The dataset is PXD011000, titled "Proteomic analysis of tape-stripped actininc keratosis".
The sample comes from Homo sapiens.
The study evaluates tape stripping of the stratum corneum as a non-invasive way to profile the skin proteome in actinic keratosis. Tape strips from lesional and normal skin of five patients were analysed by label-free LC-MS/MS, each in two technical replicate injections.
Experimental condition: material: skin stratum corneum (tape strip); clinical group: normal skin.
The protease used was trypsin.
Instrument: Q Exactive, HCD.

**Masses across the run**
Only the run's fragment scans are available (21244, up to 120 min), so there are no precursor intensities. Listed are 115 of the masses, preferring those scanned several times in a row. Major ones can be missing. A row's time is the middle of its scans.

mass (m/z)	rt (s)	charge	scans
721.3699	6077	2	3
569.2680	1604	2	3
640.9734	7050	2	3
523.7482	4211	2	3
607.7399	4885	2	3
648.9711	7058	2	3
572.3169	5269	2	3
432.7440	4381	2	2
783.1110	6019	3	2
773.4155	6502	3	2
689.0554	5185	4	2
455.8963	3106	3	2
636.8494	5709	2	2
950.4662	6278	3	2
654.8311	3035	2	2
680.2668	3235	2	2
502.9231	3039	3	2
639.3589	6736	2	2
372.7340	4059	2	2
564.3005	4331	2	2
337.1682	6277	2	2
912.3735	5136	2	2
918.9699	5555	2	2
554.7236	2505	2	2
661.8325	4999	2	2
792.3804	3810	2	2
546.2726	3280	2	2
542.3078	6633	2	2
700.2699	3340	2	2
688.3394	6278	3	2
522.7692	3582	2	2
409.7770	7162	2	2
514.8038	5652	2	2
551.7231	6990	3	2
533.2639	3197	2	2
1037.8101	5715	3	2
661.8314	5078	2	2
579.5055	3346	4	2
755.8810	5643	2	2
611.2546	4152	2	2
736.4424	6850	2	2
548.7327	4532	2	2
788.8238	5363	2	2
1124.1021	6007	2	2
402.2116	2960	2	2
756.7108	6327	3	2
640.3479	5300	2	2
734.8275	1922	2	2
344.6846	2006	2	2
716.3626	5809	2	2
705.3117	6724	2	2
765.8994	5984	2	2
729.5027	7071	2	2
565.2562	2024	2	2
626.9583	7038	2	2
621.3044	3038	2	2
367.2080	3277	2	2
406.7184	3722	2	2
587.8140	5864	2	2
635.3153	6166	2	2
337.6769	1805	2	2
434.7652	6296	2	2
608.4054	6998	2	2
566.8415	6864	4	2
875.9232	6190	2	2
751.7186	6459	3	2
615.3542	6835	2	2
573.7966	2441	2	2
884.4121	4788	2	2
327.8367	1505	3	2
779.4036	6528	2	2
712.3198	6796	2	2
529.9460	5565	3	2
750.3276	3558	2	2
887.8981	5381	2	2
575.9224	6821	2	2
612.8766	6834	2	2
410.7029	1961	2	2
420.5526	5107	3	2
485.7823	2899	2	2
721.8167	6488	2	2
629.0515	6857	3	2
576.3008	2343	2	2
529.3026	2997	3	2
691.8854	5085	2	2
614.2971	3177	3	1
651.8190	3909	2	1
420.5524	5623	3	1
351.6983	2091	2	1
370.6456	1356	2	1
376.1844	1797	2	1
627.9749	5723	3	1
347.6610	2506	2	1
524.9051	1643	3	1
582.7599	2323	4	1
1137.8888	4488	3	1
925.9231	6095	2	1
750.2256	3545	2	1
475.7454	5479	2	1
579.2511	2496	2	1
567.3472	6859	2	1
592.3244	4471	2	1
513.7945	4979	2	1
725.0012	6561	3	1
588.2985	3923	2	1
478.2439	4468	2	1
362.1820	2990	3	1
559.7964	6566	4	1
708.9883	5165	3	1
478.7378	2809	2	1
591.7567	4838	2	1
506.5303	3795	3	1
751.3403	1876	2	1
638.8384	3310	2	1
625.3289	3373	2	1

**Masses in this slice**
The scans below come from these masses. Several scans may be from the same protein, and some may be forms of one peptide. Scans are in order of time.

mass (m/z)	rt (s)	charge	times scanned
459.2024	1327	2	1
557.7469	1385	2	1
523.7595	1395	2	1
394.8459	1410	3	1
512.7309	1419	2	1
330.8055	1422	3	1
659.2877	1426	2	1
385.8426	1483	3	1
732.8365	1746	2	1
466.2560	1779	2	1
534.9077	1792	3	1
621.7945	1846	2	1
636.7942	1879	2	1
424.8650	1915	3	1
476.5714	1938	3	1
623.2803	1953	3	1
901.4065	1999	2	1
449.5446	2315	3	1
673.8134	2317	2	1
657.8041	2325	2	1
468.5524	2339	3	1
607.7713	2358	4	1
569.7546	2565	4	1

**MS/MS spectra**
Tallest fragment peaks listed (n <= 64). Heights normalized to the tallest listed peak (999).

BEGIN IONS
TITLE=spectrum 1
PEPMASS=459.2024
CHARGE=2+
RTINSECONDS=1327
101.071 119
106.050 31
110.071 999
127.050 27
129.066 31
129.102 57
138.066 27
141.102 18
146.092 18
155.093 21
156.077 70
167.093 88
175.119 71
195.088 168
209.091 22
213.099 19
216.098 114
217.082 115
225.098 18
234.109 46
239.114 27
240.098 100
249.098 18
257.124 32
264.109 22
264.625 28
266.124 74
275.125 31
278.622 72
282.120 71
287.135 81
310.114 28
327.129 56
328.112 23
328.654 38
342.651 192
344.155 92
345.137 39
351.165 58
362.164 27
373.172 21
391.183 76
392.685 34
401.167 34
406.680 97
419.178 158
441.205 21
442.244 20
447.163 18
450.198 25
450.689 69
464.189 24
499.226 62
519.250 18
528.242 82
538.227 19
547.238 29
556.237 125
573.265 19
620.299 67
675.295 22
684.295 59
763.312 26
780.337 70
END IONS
Proposed peptide: HGSHHQQS
Estimated confidence: near certain, 99%
Peak assignments: imm(Q) 101.071, y1 106.050, imm(H) 110.071, a2 167.093, b2 195.088, y2-H2O 216.098, y2-NH3 217.082, int SH 225.098, y2 234.109, int QQ 257.124, b3-H2O 264.109, int HQ 266.124, int HH 275.125, b5++ 278.622, b3 282.120, b6++ 342.651, y3-H2O 344.155, y3-NH3 345.137, y3 362.164, a4 391.183, b4-H2O 401.167, b7++ 406.680, b4 419.178, precursor-H2O++ 450.198, precursor-NH3++ 450.689, y4 499.226, a5 528.242, b5-H2O 538.227, b5 556.237, b6 684.295, y7-NH3 763.312, y7 780.337

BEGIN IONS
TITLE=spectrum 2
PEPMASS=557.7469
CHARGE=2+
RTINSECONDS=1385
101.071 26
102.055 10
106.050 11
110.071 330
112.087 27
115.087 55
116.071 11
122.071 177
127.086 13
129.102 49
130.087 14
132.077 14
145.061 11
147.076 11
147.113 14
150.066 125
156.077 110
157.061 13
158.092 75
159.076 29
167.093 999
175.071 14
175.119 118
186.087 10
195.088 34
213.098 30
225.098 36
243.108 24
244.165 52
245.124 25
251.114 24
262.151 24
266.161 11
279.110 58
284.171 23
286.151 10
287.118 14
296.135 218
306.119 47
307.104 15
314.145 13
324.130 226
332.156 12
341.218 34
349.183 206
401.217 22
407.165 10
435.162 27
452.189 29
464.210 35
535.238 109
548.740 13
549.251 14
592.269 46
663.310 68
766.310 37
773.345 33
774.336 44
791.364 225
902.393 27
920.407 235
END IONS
Proposed peptide: [Carbamidomethyl]-HEQAQDSSR
Estimated confidence: toss-up, 55%
Close rivals: H[Carbamidomethyl]EQAQDSSR (long shot, 35%)
The peaks do not settle the modification site.
Peak assignments (top candidate): imm(Q) 101.071, imm(E) 102.055, imm(H) 110.071, imm(R-NH3) 112.087, int SS-CO 147.076, int SS-H2O 157.061, y1-NH3 158.092, a1 167.093, int SS 175.071, y1 175.119, b1 195.088, y2-NH3 245.124, y2 262.151, a2 296.135, b2-H2O 306.119, b2 324.130, y6++ 332.156, y3 349.183, b3-NH3 435.162, b3 452.189, y4 464.210, precursor-H2O++ 548.740, y5 592.269, y6 663.310, b6 766.310, y7-NH3 774.336, y7 791.364, y8-H2O 902.393, y8 920.407

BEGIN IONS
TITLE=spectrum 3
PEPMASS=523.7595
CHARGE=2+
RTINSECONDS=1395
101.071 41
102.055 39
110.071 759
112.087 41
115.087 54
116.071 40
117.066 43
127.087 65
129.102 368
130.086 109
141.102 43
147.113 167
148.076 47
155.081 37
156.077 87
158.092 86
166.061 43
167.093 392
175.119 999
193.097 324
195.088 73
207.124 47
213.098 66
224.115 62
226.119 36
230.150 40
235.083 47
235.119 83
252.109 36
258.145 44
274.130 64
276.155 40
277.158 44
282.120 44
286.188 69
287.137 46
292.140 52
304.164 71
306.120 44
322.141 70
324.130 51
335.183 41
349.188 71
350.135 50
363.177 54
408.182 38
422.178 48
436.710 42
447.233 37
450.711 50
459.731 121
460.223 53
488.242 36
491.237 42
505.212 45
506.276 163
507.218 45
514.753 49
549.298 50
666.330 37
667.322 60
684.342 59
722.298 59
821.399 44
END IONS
Proposed peptide: AGPHQQSH[Carbamidomethyl]K
Estimated confidence: likely, 70%
Peak assignments: a2 101.071, imm(H) 110.071, y1-H2O 129.102, y1-NH3 130.086, y1 147.113, b3 226.119, int GPH 292.140, a4 335.183, b4 363.177, b8++ 450.711, y7++ 459.731, y8++ 488.242, b5 491.237, precursor-H2O++ 514.753, y5-H2O 666.330, y5-NH3 667.322, y5 684.342, y6 821.399

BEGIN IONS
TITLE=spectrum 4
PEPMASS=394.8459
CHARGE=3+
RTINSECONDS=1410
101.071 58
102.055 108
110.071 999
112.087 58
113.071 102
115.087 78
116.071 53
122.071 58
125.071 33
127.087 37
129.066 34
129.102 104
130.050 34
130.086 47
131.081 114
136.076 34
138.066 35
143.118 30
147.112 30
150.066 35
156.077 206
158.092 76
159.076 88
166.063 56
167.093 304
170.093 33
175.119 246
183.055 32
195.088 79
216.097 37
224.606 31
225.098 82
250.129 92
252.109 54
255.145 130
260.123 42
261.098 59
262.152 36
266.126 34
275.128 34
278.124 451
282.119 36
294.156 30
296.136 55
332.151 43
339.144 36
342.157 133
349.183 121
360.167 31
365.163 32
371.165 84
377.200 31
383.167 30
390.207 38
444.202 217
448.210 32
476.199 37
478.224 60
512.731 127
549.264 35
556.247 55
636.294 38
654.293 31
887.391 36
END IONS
Proposed peptide: ASHGH[Carbamidomethyl]SAESSR
Estimated confidence: likely, 75%
Peak assignments: imm(E) 102.055, imm(H) 110.071, imm(R-NH3) 112.087, a2 131.081, y1-NH3 158.092, b2 159.076, int HG-CO 167.093, y1 175.119, int HG 195.088, int SH 225.098, int GH[Carbamidomethyl] 252.109, y2 262.152, y5-H2O++ 266.126, b3-H2O 278.124, int H[Carbamidomethyl]S 282.119, b3 296.136, y9+++ 342.157, y3 349.183, y10+++ 371.165, y8++ 444.202, int SHGH[Carbamidomethyl] 476.199, y4 478.224, y9++ 512.731, y5 549.264, y10++ 556.247, y6 636.294, y8 887.391

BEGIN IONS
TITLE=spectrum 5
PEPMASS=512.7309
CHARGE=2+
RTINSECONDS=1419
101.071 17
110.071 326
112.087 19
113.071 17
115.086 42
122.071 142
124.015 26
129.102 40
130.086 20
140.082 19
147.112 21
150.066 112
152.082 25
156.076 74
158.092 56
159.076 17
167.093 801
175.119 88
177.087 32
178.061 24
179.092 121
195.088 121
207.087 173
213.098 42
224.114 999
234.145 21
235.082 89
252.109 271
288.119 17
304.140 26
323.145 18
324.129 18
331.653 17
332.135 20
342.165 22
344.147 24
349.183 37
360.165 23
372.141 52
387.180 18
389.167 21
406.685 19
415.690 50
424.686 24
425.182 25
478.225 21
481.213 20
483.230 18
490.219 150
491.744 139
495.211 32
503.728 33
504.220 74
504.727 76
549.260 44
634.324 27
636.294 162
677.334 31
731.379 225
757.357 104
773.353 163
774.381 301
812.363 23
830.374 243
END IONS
Proposed peptide: GHGHSAESSR
Estimated confidence: near certain, 99%
Peak assignments: imm(H) 110.071, imm(R-NH3) 112.087, y1-NH3 158.092, int SA 159.076, a2 167.093, y1 175.119, b2 195.088, a3 224.114, b3 252.109, int SAE 288.119, y3 349.183, y7++ 387.180, b4 389.167, y8-H2O++ 406.685, y8++ 415.690, y4 478.225, precursor-H2O++ 503.728, precursor-NH3++ 504.220, y5 549.260, y6 636.294, y7 773.353, y8-H2O 812.363, y8 830.374

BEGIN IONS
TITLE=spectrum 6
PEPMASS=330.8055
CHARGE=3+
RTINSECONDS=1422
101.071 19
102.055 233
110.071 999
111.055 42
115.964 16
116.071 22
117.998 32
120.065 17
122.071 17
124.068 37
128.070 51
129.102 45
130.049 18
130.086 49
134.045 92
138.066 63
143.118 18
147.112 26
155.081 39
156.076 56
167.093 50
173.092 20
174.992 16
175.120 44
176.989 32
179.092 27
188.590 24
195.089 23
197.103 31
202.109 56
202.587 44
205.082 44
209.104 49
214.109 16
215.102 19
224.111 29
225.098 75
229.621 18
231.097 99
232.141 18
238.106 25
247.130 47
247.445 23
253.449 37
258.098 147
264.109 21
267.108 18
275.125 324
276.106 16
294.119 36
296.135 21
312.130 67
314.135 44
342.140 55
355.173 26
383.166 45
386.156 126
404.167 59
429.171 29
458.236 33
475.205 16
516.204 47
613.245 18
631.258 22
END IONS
Proposed peptide: HHEASSHAD
Estimated confidence: near certain, 99%
Peak assignments: imm(E) 102.055, imm(H) 110.071, y1 134.045, b2++ 138.066, int SH-CO 197.103, b3++ 202.587, y2 205.082, int HA 209.104, int SH 225.098, b4++ 238.106, a2 247.130, int HE 267.108, b2 275.125, int SSH-H2O 294.119, int SHA 296.135, int SSH 312.130, y3 342.140, int ASSH 383.166, b3-H2O 386.156, b3 404.167, y4 429.171, b4 475.205, y5 516.204, b6-H2O 631.258

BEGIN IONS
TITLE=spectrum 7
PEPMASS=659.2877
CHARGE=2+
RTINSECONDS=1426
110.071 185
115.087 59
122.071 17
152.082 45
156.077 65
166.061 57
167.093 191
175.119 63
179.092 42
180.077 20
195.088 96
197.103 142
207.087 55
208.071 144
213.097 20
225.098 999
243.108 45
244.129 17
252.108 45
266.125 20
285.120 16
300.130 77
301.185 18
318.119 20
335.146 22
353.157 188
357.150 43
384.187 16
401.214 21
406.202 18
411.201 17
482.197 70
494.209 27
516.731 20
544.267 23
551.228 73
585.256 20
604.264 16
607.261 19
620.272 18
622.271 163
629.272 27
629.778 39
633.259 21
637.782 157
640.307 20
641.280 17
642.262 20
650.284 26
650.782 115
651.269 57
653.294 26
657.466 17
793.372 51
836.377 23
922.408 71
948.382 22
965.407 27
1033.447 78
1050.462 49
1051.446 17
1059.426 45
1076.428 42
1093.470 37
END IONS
Proposed peptide: SHQEDRAGHGHS
Estimated confidence: near certain, 99%
Peak assignments: imm(H) 110.071, int GH-CO 167.093, int GH 195.088, a2 197.103, b2-H2O 207.087, b2 225.098, y2 243.108, int GHG 252.108, int HQ 266.125, y3 300.130, b3-H2O 335.146, b3 353.157, b4 482.197, y5 494.209, y11-NH3++ 607.261, precursor-H2O++ 650.284, precursor-NH3++ 650.782, y8 836.377, y9-NH3 948.382, y9 965.407, y10 1093.470

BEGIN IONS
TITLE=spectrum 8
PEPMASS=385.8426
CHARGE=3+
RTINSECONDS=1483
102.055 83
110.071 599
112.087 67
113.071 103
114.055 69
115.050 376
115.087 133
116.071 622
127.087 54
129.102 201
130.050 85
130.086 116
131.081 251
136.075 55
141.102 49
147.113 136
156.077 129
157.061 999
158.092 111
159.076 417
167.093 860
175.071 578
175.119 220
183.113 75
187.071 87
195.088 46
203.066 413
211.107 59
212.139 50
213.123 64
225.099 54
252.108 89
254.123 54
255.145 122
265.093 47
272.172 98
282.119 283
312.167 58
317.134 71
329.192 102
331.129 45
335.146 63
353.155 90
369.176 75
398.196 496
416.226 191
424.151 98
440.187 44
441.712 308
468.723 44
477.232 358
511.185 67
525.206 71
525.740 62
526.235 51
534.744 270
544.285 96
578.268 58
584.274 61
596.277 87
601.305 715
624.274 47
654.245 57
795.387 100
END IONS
Proposed peptide: SDASH[Carbamidomethyl]GQSGPR
Estimated confidence: very likely, 90%
Peak assignments: imm(H) 110.071, imm(R-NH3) 112.087, int AS-CO 131.081, y1-NH3 158.092, int AS 159.076, a2 175.071, y1 175.119, int DA 187.071, b2 203.066, int H[Carbamidomethyl]G 252.108, int SH[Carbamidomethyl]-CO 254.123, y2-NH3 255.145, y2 272.172, int SH[Carbamidomethyl] 282.119, y3-NH3 312.167, y3 329.192, int ASH[Carbamidomethyl]-H2O 335.146, int ASH[Carbamidomethyl] 353.155, y7++ 398.196, y4 416.226, y8++ 441.712, y9-NH3++ 468.723, y9++ 477.232, y10-H2O++ 525.740, y10-NH3++ 526.235, y10++ 534.744, y5 544.285, y6-NH3 584.274, y6 601.305, y7 795.387

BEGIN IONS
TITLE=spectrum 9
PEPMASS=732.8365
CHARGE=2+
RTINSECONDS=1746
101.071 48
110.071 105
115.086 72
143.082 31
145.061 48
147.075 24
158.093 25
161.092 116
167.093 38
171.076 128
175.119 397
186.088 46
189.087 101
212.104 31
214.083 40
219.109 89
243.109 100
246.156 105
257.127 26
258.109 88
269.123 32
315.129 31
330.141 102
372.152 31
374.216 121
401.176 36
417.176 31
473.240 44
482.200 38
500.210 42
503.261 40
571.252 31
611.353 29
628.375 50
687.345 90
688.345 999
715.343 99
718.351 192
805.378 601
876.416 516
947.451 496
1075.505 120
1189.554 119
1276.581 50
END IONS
Proposed peptide: TSSGGQAASSQEQAR
Estimated confidence: near certain, 99%
Peak assignments: imm(Q) 101.071, int AA-CO 115.086, int AA 143.082, int SG 145.061, y1-NH3 158.093, a2 161.092, b2-H2O 171.076, y1 175.119, int GQ 186.088, b2 189.087, int GGQ 243.109, y2 246.156, int GQA 257.127, b3-H2O 258.109, b4-H2O 315.129, int SGGQ 330.141, b5-H2O 372.152, y3 374.216, b6-H2O 500.210, y4 503.261, b7-H2O 571.252, y6 718.351, y7 805.378, y8 876.416, y9 947.451, y10 1075.505, y12 1189.554, y13 1276.581

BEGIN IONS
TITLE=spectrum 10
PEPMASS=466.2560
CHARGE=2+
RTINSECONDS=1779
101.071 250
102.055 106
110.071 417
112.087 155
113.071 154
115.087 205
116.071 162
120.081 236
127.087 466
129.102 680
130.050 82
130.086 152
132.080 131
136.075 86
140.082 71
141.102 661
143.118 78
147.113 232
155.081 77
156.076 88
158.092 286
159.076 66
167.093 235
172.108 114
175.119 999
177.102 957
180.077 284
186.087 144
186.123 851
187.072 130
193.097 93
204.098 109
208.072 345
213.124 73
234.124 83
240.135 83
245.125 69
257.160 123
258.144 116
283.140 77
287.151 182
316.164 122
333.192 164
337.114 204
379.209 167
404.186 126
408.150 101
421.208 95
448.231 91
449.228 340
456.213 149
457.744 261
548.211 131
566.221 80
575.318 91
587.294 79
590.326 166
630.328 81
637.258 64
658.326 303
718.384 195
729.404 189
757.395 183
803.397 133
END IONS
Proposed peptide: [Carbamidomethyl]-RQASSAVR
Estimated confidence: likely, 70%
Peak assignments: imm(Q) 101.071, imm(R-NH3) 112.087, y1-NH3 158.092, y1 175.119, int SAV-H2O 240.135, y2-NH3 257.160, int SAV 258.144, y6-NH3++ 287.151, precursor-NH3++ 457.744, b5 587.294, y6 590.326, a6 630.328, b6 658.326, y7 718.384, a7 729.404, b7 757.395

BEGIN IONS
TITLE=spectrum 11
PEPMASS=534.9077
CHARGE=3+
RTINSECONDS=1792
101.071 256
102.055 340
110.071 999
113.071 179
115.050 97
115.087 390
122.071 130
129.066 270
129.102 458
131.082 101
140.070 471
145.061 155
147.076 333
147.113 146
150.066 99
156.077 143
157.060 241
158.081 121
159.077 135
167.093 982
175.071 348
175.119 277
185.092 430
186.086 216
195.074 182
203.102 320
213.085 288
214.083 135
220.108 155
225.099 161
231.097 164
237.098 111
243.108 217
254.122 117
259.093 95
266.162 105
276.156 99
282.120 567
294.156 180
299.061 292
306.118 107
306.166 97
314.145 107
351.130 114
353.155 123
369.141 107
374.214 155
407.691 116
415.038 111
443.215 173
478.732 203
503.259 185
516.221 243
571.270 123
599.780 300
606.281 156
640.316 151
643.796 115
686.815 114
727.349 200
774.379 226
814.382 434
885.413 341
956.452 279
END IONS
Proposed peptide: ETSSGGQAASSHEQAR
Estimated confidence: near certain, 99%
Peak assignments: imm(Q) 101.071, a1 102.055, imm(H) 110.071, y1 175.119, a2 203.102, b2-H2O 213.085, b2 231.097, int GGQ 243.108, int GGQA 314.145, y3 374.214, y7++ 407.691, y8++ 443.215, y9++ 478.732, y4 503.259, y11++ 571.270, y12++ 599.780, y5 640.316, y14++ 686.815, y6 727.349, y7 814.382, y8 885.413, y9 956.452

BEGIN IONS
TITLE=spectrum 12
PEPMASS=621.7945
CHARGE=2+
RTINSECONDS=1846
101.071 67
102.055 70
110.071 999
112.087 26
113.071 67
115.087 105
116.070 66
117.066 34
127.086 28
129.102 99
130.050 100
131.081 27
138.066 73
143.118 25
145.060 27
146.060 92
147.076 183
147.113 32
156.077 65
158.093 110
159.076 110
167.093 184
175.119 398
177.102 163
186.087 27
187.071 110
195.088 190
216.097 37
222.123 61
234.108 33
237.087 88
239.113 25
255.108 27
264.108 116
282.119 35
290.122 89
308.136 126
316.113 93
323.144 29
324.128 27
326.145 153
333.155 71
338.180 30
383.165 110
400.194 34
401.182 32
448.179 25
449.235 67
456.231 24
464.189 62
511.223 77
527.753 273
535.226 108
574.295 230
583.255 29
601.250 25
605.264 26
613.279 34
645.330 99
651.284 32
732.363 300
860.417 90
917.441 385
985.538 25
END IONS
Proposed peptide: STHGQSAPSTGGR
Estimated confidence: near certain, 99%
Peak assignments: imm(Q) 101.071, imm(H) 110.071, imm(R-NH3) 112.087, int SA-CO 131.081, y1-NH3 158.093, int SA 159.076, int HG-CO 167.093, y1 175.119, int GQ 186.087, int HG 195.088, int QS 216.097, int TH 239.113, b3-H2O 308.136, int HGQ 323.144, b3 326.145, b4 383.165, b5 511.223, y11++ 527.753, y6 574.295, precursor-NH3++ 613.279, y7 645.330, b7-H2O 651.284, y8 732.363, y9 860.417, y10 917.441

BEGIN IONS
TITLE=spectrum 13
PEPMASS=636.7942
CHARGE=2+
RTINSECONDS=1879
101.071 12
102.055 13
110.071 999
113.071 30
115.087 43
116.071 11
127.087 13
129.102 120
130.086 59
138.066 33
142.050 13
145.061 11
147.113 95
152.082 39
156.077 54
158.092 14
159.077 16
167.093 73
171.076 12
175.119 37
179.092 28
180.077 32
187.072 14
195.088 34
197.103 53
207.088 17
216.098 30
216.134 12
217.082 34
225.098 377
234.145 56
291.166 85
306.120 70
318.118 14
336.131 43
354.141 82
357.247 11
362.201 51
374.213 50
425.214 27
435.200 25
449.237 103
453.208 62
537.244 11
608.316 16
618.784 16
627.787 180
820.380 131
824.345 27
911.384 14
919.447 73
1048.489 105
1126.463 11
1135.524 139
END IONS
Proposed peptide: HSQ[Deamidated]VGQGESAGSK
Estimated confidence: near certain, 99%
Peak assignments: imm(Q) 101.071, imm(E) 102.055, imm(H) 110.071, y1-H2O 129.102, y1-NH3 130.086, int GS 145.061, y1 147.113, int SA 159.077, int GE 187.072, a2 197.103, b2-H2O 207.088, int SAG 216.098, y2-H2O 216.134, int SQ[Deamidated] 217.082, b2 225.098, y2 234.145, y3 291.166, b3-H2O 336.131, b3 354.141, y4 362.201, a4 425.214, b4-H2O 435.200, y5 449.237, b4 453.208, precursor-H2O++ 627.787, y9 820.380, b8 824.345, b9 911.384, y10 919.447, y11 1048.489, y12 1135.524

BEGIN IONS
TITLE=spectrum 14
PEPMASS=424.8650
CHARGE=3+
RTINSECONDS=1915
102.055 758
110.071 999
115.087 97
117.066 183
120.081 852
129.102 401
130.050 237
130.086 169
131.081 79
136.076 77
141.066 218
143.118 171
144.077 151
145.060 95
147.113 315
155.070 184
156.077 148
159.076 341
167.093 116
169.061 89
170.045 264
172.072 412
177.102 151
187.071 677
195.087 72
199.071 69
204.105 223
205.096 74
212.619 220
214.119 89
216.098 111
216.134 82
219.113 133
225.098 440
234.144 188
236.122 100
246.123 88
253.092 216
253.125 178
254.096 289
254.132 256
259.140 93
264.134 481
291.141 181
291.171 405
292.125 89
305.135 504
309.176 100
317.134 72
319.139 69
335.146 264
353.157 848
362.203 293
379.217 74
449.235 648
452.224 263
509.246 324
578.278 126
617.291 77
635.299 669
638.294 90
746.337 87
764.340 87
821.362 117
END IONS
The same neutral mass as scan 13, at another charge. A modification may sit on another residue here, which would move the fragments between the two sites. Recurring here: that scan's b2, y1, y2, y4 and y5.
Proposed peptide: HSQVGQ[Deamidated]GESAGSK
Estimated confidence: near certain, 99%
Peak assignments: imm(E) 102.055, imm(H) 110.071, int GS-CO 117.066, y1-H2O 129.102, y1-NH3 130.086, int SA-CO 131.081, int SA-H2O 141.066, int GS 145.060, y1 147.113, int SA 159.076, int GQ[Deamidated] 187.071, int SQ 216.098, y2-H2O 216.134, b2 225.098, y2 234.144, b5-H2O++ 246.123, b3-H2O 335.146, b3 353.157, y4 362.203, y5 449.235, b4 452.224, b5 509.246, y6 578.278, y7-H2O 617.291, y7 635.299, b6 638.294, y8-H2O 746.337, y8 764.340, y9 821.362

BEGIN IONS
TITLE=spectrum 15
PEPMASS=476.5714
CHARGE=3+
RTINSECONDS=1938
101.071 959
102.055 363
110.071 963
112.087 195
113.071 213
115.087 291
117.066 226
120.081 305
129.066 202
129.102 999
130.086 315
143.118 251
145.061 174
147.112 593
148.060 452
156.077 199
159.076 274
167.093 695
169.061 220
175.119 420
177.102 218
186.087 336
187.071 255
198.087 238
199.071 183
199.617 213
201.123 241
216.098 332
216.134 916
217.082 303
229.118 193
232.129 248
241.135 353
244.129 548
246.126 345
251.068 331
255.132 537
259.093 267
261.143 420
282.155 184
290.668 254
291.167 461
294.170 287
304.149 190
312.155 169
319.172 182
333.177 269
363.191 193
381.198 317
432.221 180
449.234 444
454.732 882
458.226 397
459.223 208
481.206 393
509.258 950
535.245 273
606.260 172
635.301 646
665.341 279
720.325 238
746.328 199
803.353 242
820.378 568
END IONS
Compared with scan 13, this peptide measures about 155.12 Da heavier. Recurring here: scan 13's y1, y3, y5 and y9. Moved by the same mass: scan 13's b3 to 509.258 (b4 here).
Proposed peptide: RHSQVGQGESAGSK
Estimated confidence: near certain, 99%
Peak assignments: imm(Q) 101.071, imm(E) 102.055, imm(H) 110.071, imm(R-NH3) 112.087, y1-H2O 129.102, y1-NH3 130.086, y1 147.112, int SAG-H2O 198.087, int SAG 216.098, y2-H2O 216.134, b4-H2O++ 246.126, b4++ 255.132, y3 291.167, b2 294.170, b6++ 333.177, b3-H2O 363.191, b3 381.198, y5 449.234, b4 509.258, y7 635.301, b6 665.341, y8-NH3 746.328, y9-NH3 803.353, y9 820.378

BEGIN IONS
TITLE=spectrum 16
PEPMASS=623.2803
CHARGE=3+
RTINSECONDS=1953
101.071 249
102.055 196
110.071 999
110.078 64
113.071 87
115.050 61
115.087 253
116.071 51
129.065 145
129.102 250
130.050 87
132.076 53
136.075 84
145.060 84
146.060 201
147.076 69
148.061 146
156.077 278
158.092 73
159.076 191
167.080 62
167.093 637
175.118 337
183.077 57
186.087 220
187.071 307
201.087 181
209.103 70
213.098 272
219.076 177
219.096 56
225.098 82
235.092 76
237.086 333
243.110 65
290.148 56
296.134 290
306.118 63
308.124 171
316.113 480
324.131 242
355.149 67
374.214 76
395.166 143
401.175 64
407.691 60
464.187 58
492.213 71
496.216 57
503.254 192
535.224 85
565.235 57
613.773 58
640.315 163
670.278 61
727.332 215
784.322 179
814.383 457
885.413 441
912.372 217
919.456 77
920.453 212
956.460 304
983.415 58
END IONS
Proposed peptide: HAE[Carbamidomethyl]TSSGGQAASSHEQAR
Estimated confidence: long shot, 35%
Close rivals: [Carbamidomethyl]-HAETSSGGQAASSHEQAR (long shot, 30%); H[Carbamidomethyl]AETSSGGQAASSHEQAR (long shot, 5%)
The peaks do not settle the modification site.
Peak assignments (top candidate): imm(Q) 101.071, imm(E) 102.055, imm(H) 110.071, y1-NH3 158.092, y1 175.118, b2 209.103, int GGQ 243.110, b7-H2O++ 355.149, y3 374.214, b3 395.166, y7++ 407.691, b10++ 492.213, b4 496.216, y4 503.254, b5-H2O 565.235, y5 640.315, b6 670.278, b8 784.322, y7 814.383, y8 885.413, b9 912.372, y9 956.460, b10 983.415

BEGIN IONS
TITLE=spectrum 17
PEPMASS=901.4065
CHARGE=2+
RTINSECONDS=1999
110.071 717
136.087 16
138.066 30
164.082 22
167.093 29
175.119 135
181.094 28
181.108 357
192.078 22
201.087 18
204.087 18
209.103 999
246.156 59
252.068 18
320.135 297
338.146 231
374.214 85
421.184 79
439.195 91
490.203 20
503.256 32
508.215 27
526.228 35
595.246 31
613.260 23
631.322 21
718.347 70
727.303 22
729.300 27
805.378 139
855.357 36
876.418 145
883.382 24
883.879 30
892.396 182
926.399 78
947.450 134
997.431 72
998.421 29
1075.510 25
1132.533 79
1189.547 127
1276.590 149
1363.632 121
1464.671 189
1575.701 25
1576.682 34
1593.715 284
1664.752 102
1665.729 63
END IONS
Relative to scan 9, the neutral mass is about 337.14 Da heavier. Recurring here: that scan's y4, y6, y7, y8, y9, y10, y12 and y13. Shifted by that mass: scan 9's b2 to 526.228 (b5 here).
Proposed peptide: HAETSSGGQAASSQEQAR
Estimated confidence: near certain, 99%
Peak assignments: imm(H) 110.071, y1 175.119, a2 181.108, int AE 201.087, b2 209.103, y2 246.156, b3-H2O 320.135, b3 338.146, y3 374.214, b4-H2O 421.184, b4 439.195, y4 503.256, b5-H2O 508.215, b5 526.228, b6-H2O 595.246, b6 613.260, y5 631.322, y6 718.347, b8 727.303, y7 805.378, b9 855.357, y8 876.418, precursor-H2O++ 892.396, b10 926.399, y9 947.450, b11 997.431, y10 1075.510, y11 1132.533, y12 1189.547, y13 1276.590, y14 1363.632, y15 1464.671, y16-H2O 1575.701, y16-NH3 1576.682, y16 1593.715, y17 1664.752

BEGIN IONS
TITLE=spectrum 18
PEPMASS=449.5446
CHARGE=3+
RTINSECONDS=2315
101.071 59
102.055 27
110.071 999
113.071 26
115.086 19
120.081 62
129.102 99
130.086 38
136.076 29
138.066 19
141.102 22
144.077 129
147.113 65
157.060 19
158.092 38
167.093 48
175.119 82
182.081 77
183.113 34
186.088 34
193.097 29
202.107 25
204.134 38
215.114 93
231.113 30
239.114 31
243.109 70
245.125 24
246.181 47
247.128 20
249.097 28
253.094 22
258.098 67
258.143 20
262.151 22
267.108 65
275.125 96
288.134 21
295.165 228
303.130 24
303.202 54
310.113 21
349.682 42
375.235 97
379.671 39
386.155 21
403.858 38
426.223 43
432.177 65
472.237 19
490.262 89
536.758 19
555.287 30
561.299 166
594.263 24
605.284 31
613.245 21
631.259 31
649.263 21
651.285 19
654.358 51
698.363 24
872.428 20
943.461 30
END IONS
Relative to scan 6, this peptide measures about 356.22 Da heavier. The peaks in common include scan 6's b2 and b2++. Shifted by that mass: scan 6's y1 to 490.262 (y4 here), y2 to 561.299 (y5 here), y3 to 698.363 (y6 here), y5 to 872.428 (y8 here).
Proposed peptide: HHEASSHADISR
Estimated confidence: near certain, 99%
Peak assignments: imm(E) 102.055, imm(H) 110.071, b2++ 138.066, y1-NH3 158.092, y1 175.119, int HE-CO 239.114, y2-NH3 245.125, a2 247.128, int HE-H2O 249.097, y2 262.151, int HE 267.108, b2 275.125, y6++ 349.682, y3 375.235, b3-H2O 386.155, y11+++ 403.858, y9++ 472.237, y4 490.262, y10++ 536.758, y5 561.299, y11++ 605.284, b6-H2O 631.259, b6 649.263, y6 698.363, y8 872.428, y9 943.461

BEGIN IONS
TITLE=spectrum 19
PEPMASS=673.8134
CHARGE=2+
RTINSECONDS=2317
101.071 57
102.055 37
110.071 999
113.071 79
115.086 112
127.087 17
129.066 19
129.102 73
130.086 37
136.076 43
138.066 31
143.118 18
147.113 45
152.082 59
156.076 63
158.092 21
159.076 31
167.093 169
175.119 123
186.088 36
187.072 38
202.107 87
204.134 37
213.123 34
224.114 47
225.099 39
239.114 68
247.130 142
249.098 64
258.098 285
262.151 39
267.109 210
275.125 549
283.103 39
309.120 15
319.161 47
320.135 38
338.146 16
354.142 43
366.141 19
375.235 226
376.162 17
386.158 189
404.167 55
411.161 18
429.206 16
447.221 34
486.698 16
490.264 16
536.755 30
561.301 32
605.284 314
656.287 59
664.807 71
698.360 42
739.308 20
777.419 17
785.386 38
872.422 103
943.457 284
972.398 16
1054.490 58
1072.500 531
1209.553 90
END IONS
The same neutral mass as scan 18, in a different charge state and at about the same time. The peaks in common include scan 18's y3, y4, y5, y6, y8, y9, y10++ and y11++.
Proposed peptide: HHEASSHADISR
Estimated confidence: near certain, 99%
Peak assignments: imm(E) 102.055, imm(H) 110.071, y1-NH3 158.092, int AS 159.076, y1 175.119, int AD 187.072, int SH 225.099, int HE-CO 239.114, a2 247.130, int HE-H2O 249.098, y2 262.151, int HE 267.109, b2 275.125, int HEA-H2O 320.135, int HEA 338.146, y3 375.235, b3-H2O 386.158, b3 404.167, int SHAD 411.161, b9++ 486.698, y4 490.264, y10++ 536.755, y5 561.301, y11++ 605.284, precursor-H2O++ 664.807, y6 698.360, y7 785.386, y8 872.422, y9 943.457, b9 972.398, y10-H2O 1054.490, y10 1072.500, y11 1209.553

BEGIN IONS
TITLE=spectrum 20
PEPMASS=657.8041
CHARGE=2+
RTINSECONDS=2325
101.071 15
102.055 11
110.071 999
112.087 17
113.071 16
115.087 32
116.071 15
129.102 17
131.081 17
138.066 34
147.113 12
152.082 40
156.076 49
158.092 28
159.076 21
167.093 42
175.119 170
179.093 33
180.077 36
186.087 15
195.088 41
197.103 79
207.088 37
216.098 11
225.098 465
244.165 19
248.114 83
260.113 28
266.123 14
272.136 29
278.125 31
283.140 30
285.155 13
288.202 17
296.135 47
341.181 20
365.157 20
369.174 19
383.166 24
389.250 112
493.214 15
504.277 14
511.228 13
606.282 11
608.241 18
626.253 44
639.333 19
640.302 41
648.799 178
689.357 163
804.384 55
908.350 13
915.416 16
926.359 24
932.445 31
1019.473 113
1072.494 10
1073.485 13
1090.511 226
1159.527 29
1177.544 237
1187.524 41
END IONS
Proposed peptide: HSASQDGQDTIR
Estimated confidence: near certain, 99%
Peak assignments: imm(Q) 101.071, imm(H) 110.071, imm(R-NH3) 112.087, int SA-CO 131.081, y1-NH3 158.092, int SA 159.076, y1 175.119, int GQ 186.087, a2 197.103, b2-H2O 207.088, int SQ 216.098, b2 225.098, b3-H2O 278.125, y2 288.202, b3 296.135, b4-H2O 365.157, b4 383.166, y3 389.250, b5-H2O 493.214, y4 504.277, b5 511.228, b6-H2O 608.241, b6 626.253, precursor-H2O++ 648.799, y6 689.357, y7 804.384, b9-H2O 908.350, y8-NH3 915.416, b9 926.359, y8 932.445, y9 1019.473, y10-H2O 1072.494, y10-NH3 1073.485, y10 1090.511, y11-H2O 1159.527, y11 1177.544

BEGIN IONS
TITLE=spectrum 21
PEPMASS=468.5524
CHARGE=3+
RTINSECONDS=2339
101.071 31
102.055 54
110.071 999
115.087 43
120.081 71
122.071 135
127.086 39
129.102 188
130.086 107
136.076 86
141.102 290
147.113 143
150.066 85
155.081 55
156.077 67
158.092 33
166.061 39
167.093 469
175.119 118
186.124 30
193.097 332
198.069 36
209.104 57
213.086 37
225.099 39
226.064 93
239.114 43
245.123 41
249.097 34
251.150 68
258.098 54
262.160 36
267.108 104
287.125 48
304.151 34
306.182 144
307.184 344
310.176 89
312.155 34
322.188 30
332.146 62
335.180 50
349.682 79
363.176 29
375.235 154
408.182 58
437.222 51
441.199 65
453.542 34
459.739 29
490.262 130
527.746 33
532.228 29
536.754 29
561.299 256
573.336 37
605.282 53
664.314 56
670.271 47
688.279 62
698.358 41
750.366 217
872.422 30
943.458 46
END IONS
Relative to scan 19, this peptide measures about 57.02 Da heavier. Shared peaks include that scan's y3, y4, y5, y6, y8, y9, y10++ and y11++. Shifted by that mass: that scan's b2 to 332.146.
Proposed peptide: [Carbamidomethyl]-HHEASSHADISR
Estimated confidence: toss-up, 60%
Close rivals: H[Carbamidomethyl]HEASSHADISR (long shot, 25%)
The peaks do not settle the modification site.
Peak assignments (top candidate): imm(E) 102.055, imm(H) 110.071, y1-NH3 158.092, a1 167.093, y1 175.119, int HA 209.104, int SH 225.099, int HE-CO 239.114, y2-NH3 245.123, int HE-H2O 249.097, int HE 267.108, a2 304.151, b2 332.146, y6++ 349.682, y3 375.235, y4 490.262, y10-H2O++ 527.746, b4 532.228, y10++ 536.754, y5 561.299, y11++ 605.282, b6-H2O 688.279, y6 698.358, y8 872.422, y9 943.458

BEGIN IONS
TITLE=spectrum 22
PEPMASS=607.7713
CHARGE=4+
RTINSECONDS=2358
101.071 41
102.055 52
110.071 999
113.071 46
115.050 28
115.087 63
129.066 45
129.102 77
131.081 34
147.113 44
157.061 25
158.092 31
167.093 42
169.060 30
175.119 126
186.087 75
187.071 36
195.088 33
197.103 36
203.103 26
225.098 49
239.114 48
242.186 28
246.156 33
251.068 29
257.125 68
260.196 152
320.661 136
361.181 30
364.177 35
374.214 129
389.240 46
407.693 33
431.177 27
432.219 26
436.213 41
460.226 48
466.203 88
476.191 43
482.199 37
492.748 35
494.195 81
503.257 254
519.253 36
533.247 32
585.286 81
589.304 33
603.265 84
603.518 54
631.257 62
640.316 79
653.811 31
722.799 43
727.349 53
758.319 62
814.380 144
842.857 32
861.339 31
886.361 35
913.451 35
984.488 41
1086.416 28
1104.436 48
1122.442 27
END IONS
Proposed peptide: [Gln->pyro-Glu]-QSGTHHTESSSHGQAVSSHEQAR
Estimated confidence: near certain, 99%
Peak assignments: imm(Q) 101.071, imm(E) 102.055, imm(H) 110.071, y1-NH3 158.092, int HG-CO 167.093, y1 175.119, int GQ 186.087, int HG 195.088, int SH-CO 197.103, int SH 225.098, int TH 239.114, y2 246.156, int GQA 257.125, y5++ 320.661, y6++ 364.177, y3 374.214, y7++ 407.693, b8++ 431.177, y12+++ 436.213, a5 466.203, b5-H2O 476.191, b14+++ 482.199, y9++ 492.748, b5 494.195, y4 503.257, y11++ 585.286, precursor-H2O++++ 603.265, precursor-NH3++++ 603.518, b6 631.257, y5 640.316, y12++ 653.811, b14++ 722.799, y6 727.349, b15++ 758.319, y7 814.380, b17-NH3++ 842.857, b18-NH3++ 886.361, y8 913.451, y9 984.488, b11-H2O 1104.436, b11 1122.442

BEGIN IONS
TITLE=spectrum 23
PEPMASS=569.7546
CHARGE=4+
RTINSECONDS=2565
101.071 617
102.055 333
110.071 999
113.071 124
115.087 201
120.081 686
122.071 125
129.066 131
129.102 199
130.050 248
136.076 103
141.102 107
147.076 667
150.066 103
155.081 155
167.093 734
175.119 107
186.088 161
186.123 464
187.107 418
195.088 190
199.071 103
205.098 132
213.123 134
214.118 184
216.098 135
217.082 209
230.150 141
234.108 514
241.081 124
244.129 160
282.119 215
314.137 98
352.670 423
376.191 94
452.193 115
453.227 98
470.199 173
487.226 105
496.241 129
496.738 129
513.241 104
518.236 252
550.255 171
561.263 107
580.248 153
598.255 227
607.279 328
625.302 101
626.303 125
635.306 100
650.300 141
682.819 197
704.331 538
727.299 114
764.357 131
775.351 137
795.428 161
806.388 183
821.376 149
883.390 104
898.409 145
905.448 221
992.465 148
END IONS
Proposed peptide: [Carbamidomethyl]-HSTSQEGQDTIHGHPGSSSGGR
Estimated confidence: toss-up, 60%
Close rivals: H[Carbamidomethyl]STSQEGQDTIHGHPGSSSGGR (long shot, 25%)
The peaks do not settle the modification site.
Peak assignments (top candidate): imm(Q) 101.071, imm(E) 102.055, imm(H) 110.071, a1 167.093, y1 175.119, b1 195.088, b2 282.119, y8++ 352.670, y4 376.191, b4-H2O 452.193, b4 470.199, y11++ 518.236, y6 550.255, b5-H2O 580.248, b5 598.255, y7 607.279, y13++ 625.302, y14++ 682.819, y8 704.331, b6 727.299, y16++ 775.351, y10 898.409

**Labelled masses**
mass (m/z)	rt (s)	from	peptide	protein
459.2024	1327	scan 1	HGSHHQQS	FLG
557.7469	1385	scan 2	[Carbamidomethyl]-HEQAQDSSR (site uncertain)	FLG
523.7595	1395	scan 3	AGPHQQSH[Carbamidomethyl]K (uncertain)	FLG, if the peptide is right
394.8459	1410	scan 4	ASHGH[Carbamidomethyl]SAESSR (uncertain)	FLG, if the peptide is right
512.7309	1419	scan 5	GHGHSAESSR	FLG
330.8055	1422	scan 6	HHEASSHAD	FLG
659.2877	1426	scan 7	SHQEDRAGHGHS	FLG
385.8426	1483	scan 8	SDASH[Carbamidomethyl]GQSGPR	FLG
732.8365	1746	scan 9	TSSGGQAASSQEQAR	FLG
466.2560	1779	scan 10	[Carbamidomethyl]-RQASSAVR (uncertain)	FLG, if the peptide is right
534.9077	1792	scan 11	ETSSGGQAASSHEQAR	FLG
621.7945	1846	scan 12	STHGQSAPSTGGR	FLG
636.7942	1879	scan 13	HSQ[Deamidated]VGQGESAGSK	FLG
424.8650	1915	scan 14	HSQVGQ[Deamidated]GESAGSK	FLG
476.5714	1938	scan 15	RHSQVGQGESAGSK	FLG
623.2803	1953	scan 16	HAE[Carbamidomethyl]TSSGGQAASSHEQAR (only a guess)	FLG, if the peptide is right
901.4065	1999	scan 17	HAETSSGGQAASSQEQAR	FLG
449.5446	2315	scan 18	HHEASSHADISR	FLG
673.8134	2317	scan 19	HHEASSHADISR	FLG
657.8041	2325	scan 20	HSASQDGQDTIR	FLG
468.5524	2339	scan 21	[Carbamidomethyl]-HHEASSHADISR (site uncertain)	FLG
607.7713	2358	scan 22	[Gln->pyro-Glu]-QSGTHHTESSSHGQAVSSHEQAR	FLG
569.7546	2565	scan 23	[Carbamidomethyl]-HSTSQEGQDTIHGHPGSSSGGR (site uncertain)	FLG

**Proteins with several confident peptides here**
- Scans 1, 2, 5, 6, 7, 8, 9, 11, 12, 13, 14, 15, 17, 18, 19, 20, 21, 22 and 23: 16 peptides of Filaggrin (FLG, P20930). These scans cover residues 831-842, 913-924, 1011-1026, 1328-1350, 1528-1538, 1572-1585, 1657-1674, 2102-2114, 2291-2300, 2330-2337, 2452-2473, 2608-2619 and 2767-2775 of its 4061 residues. Scans 3, 4, 10 and 16 may belong here too.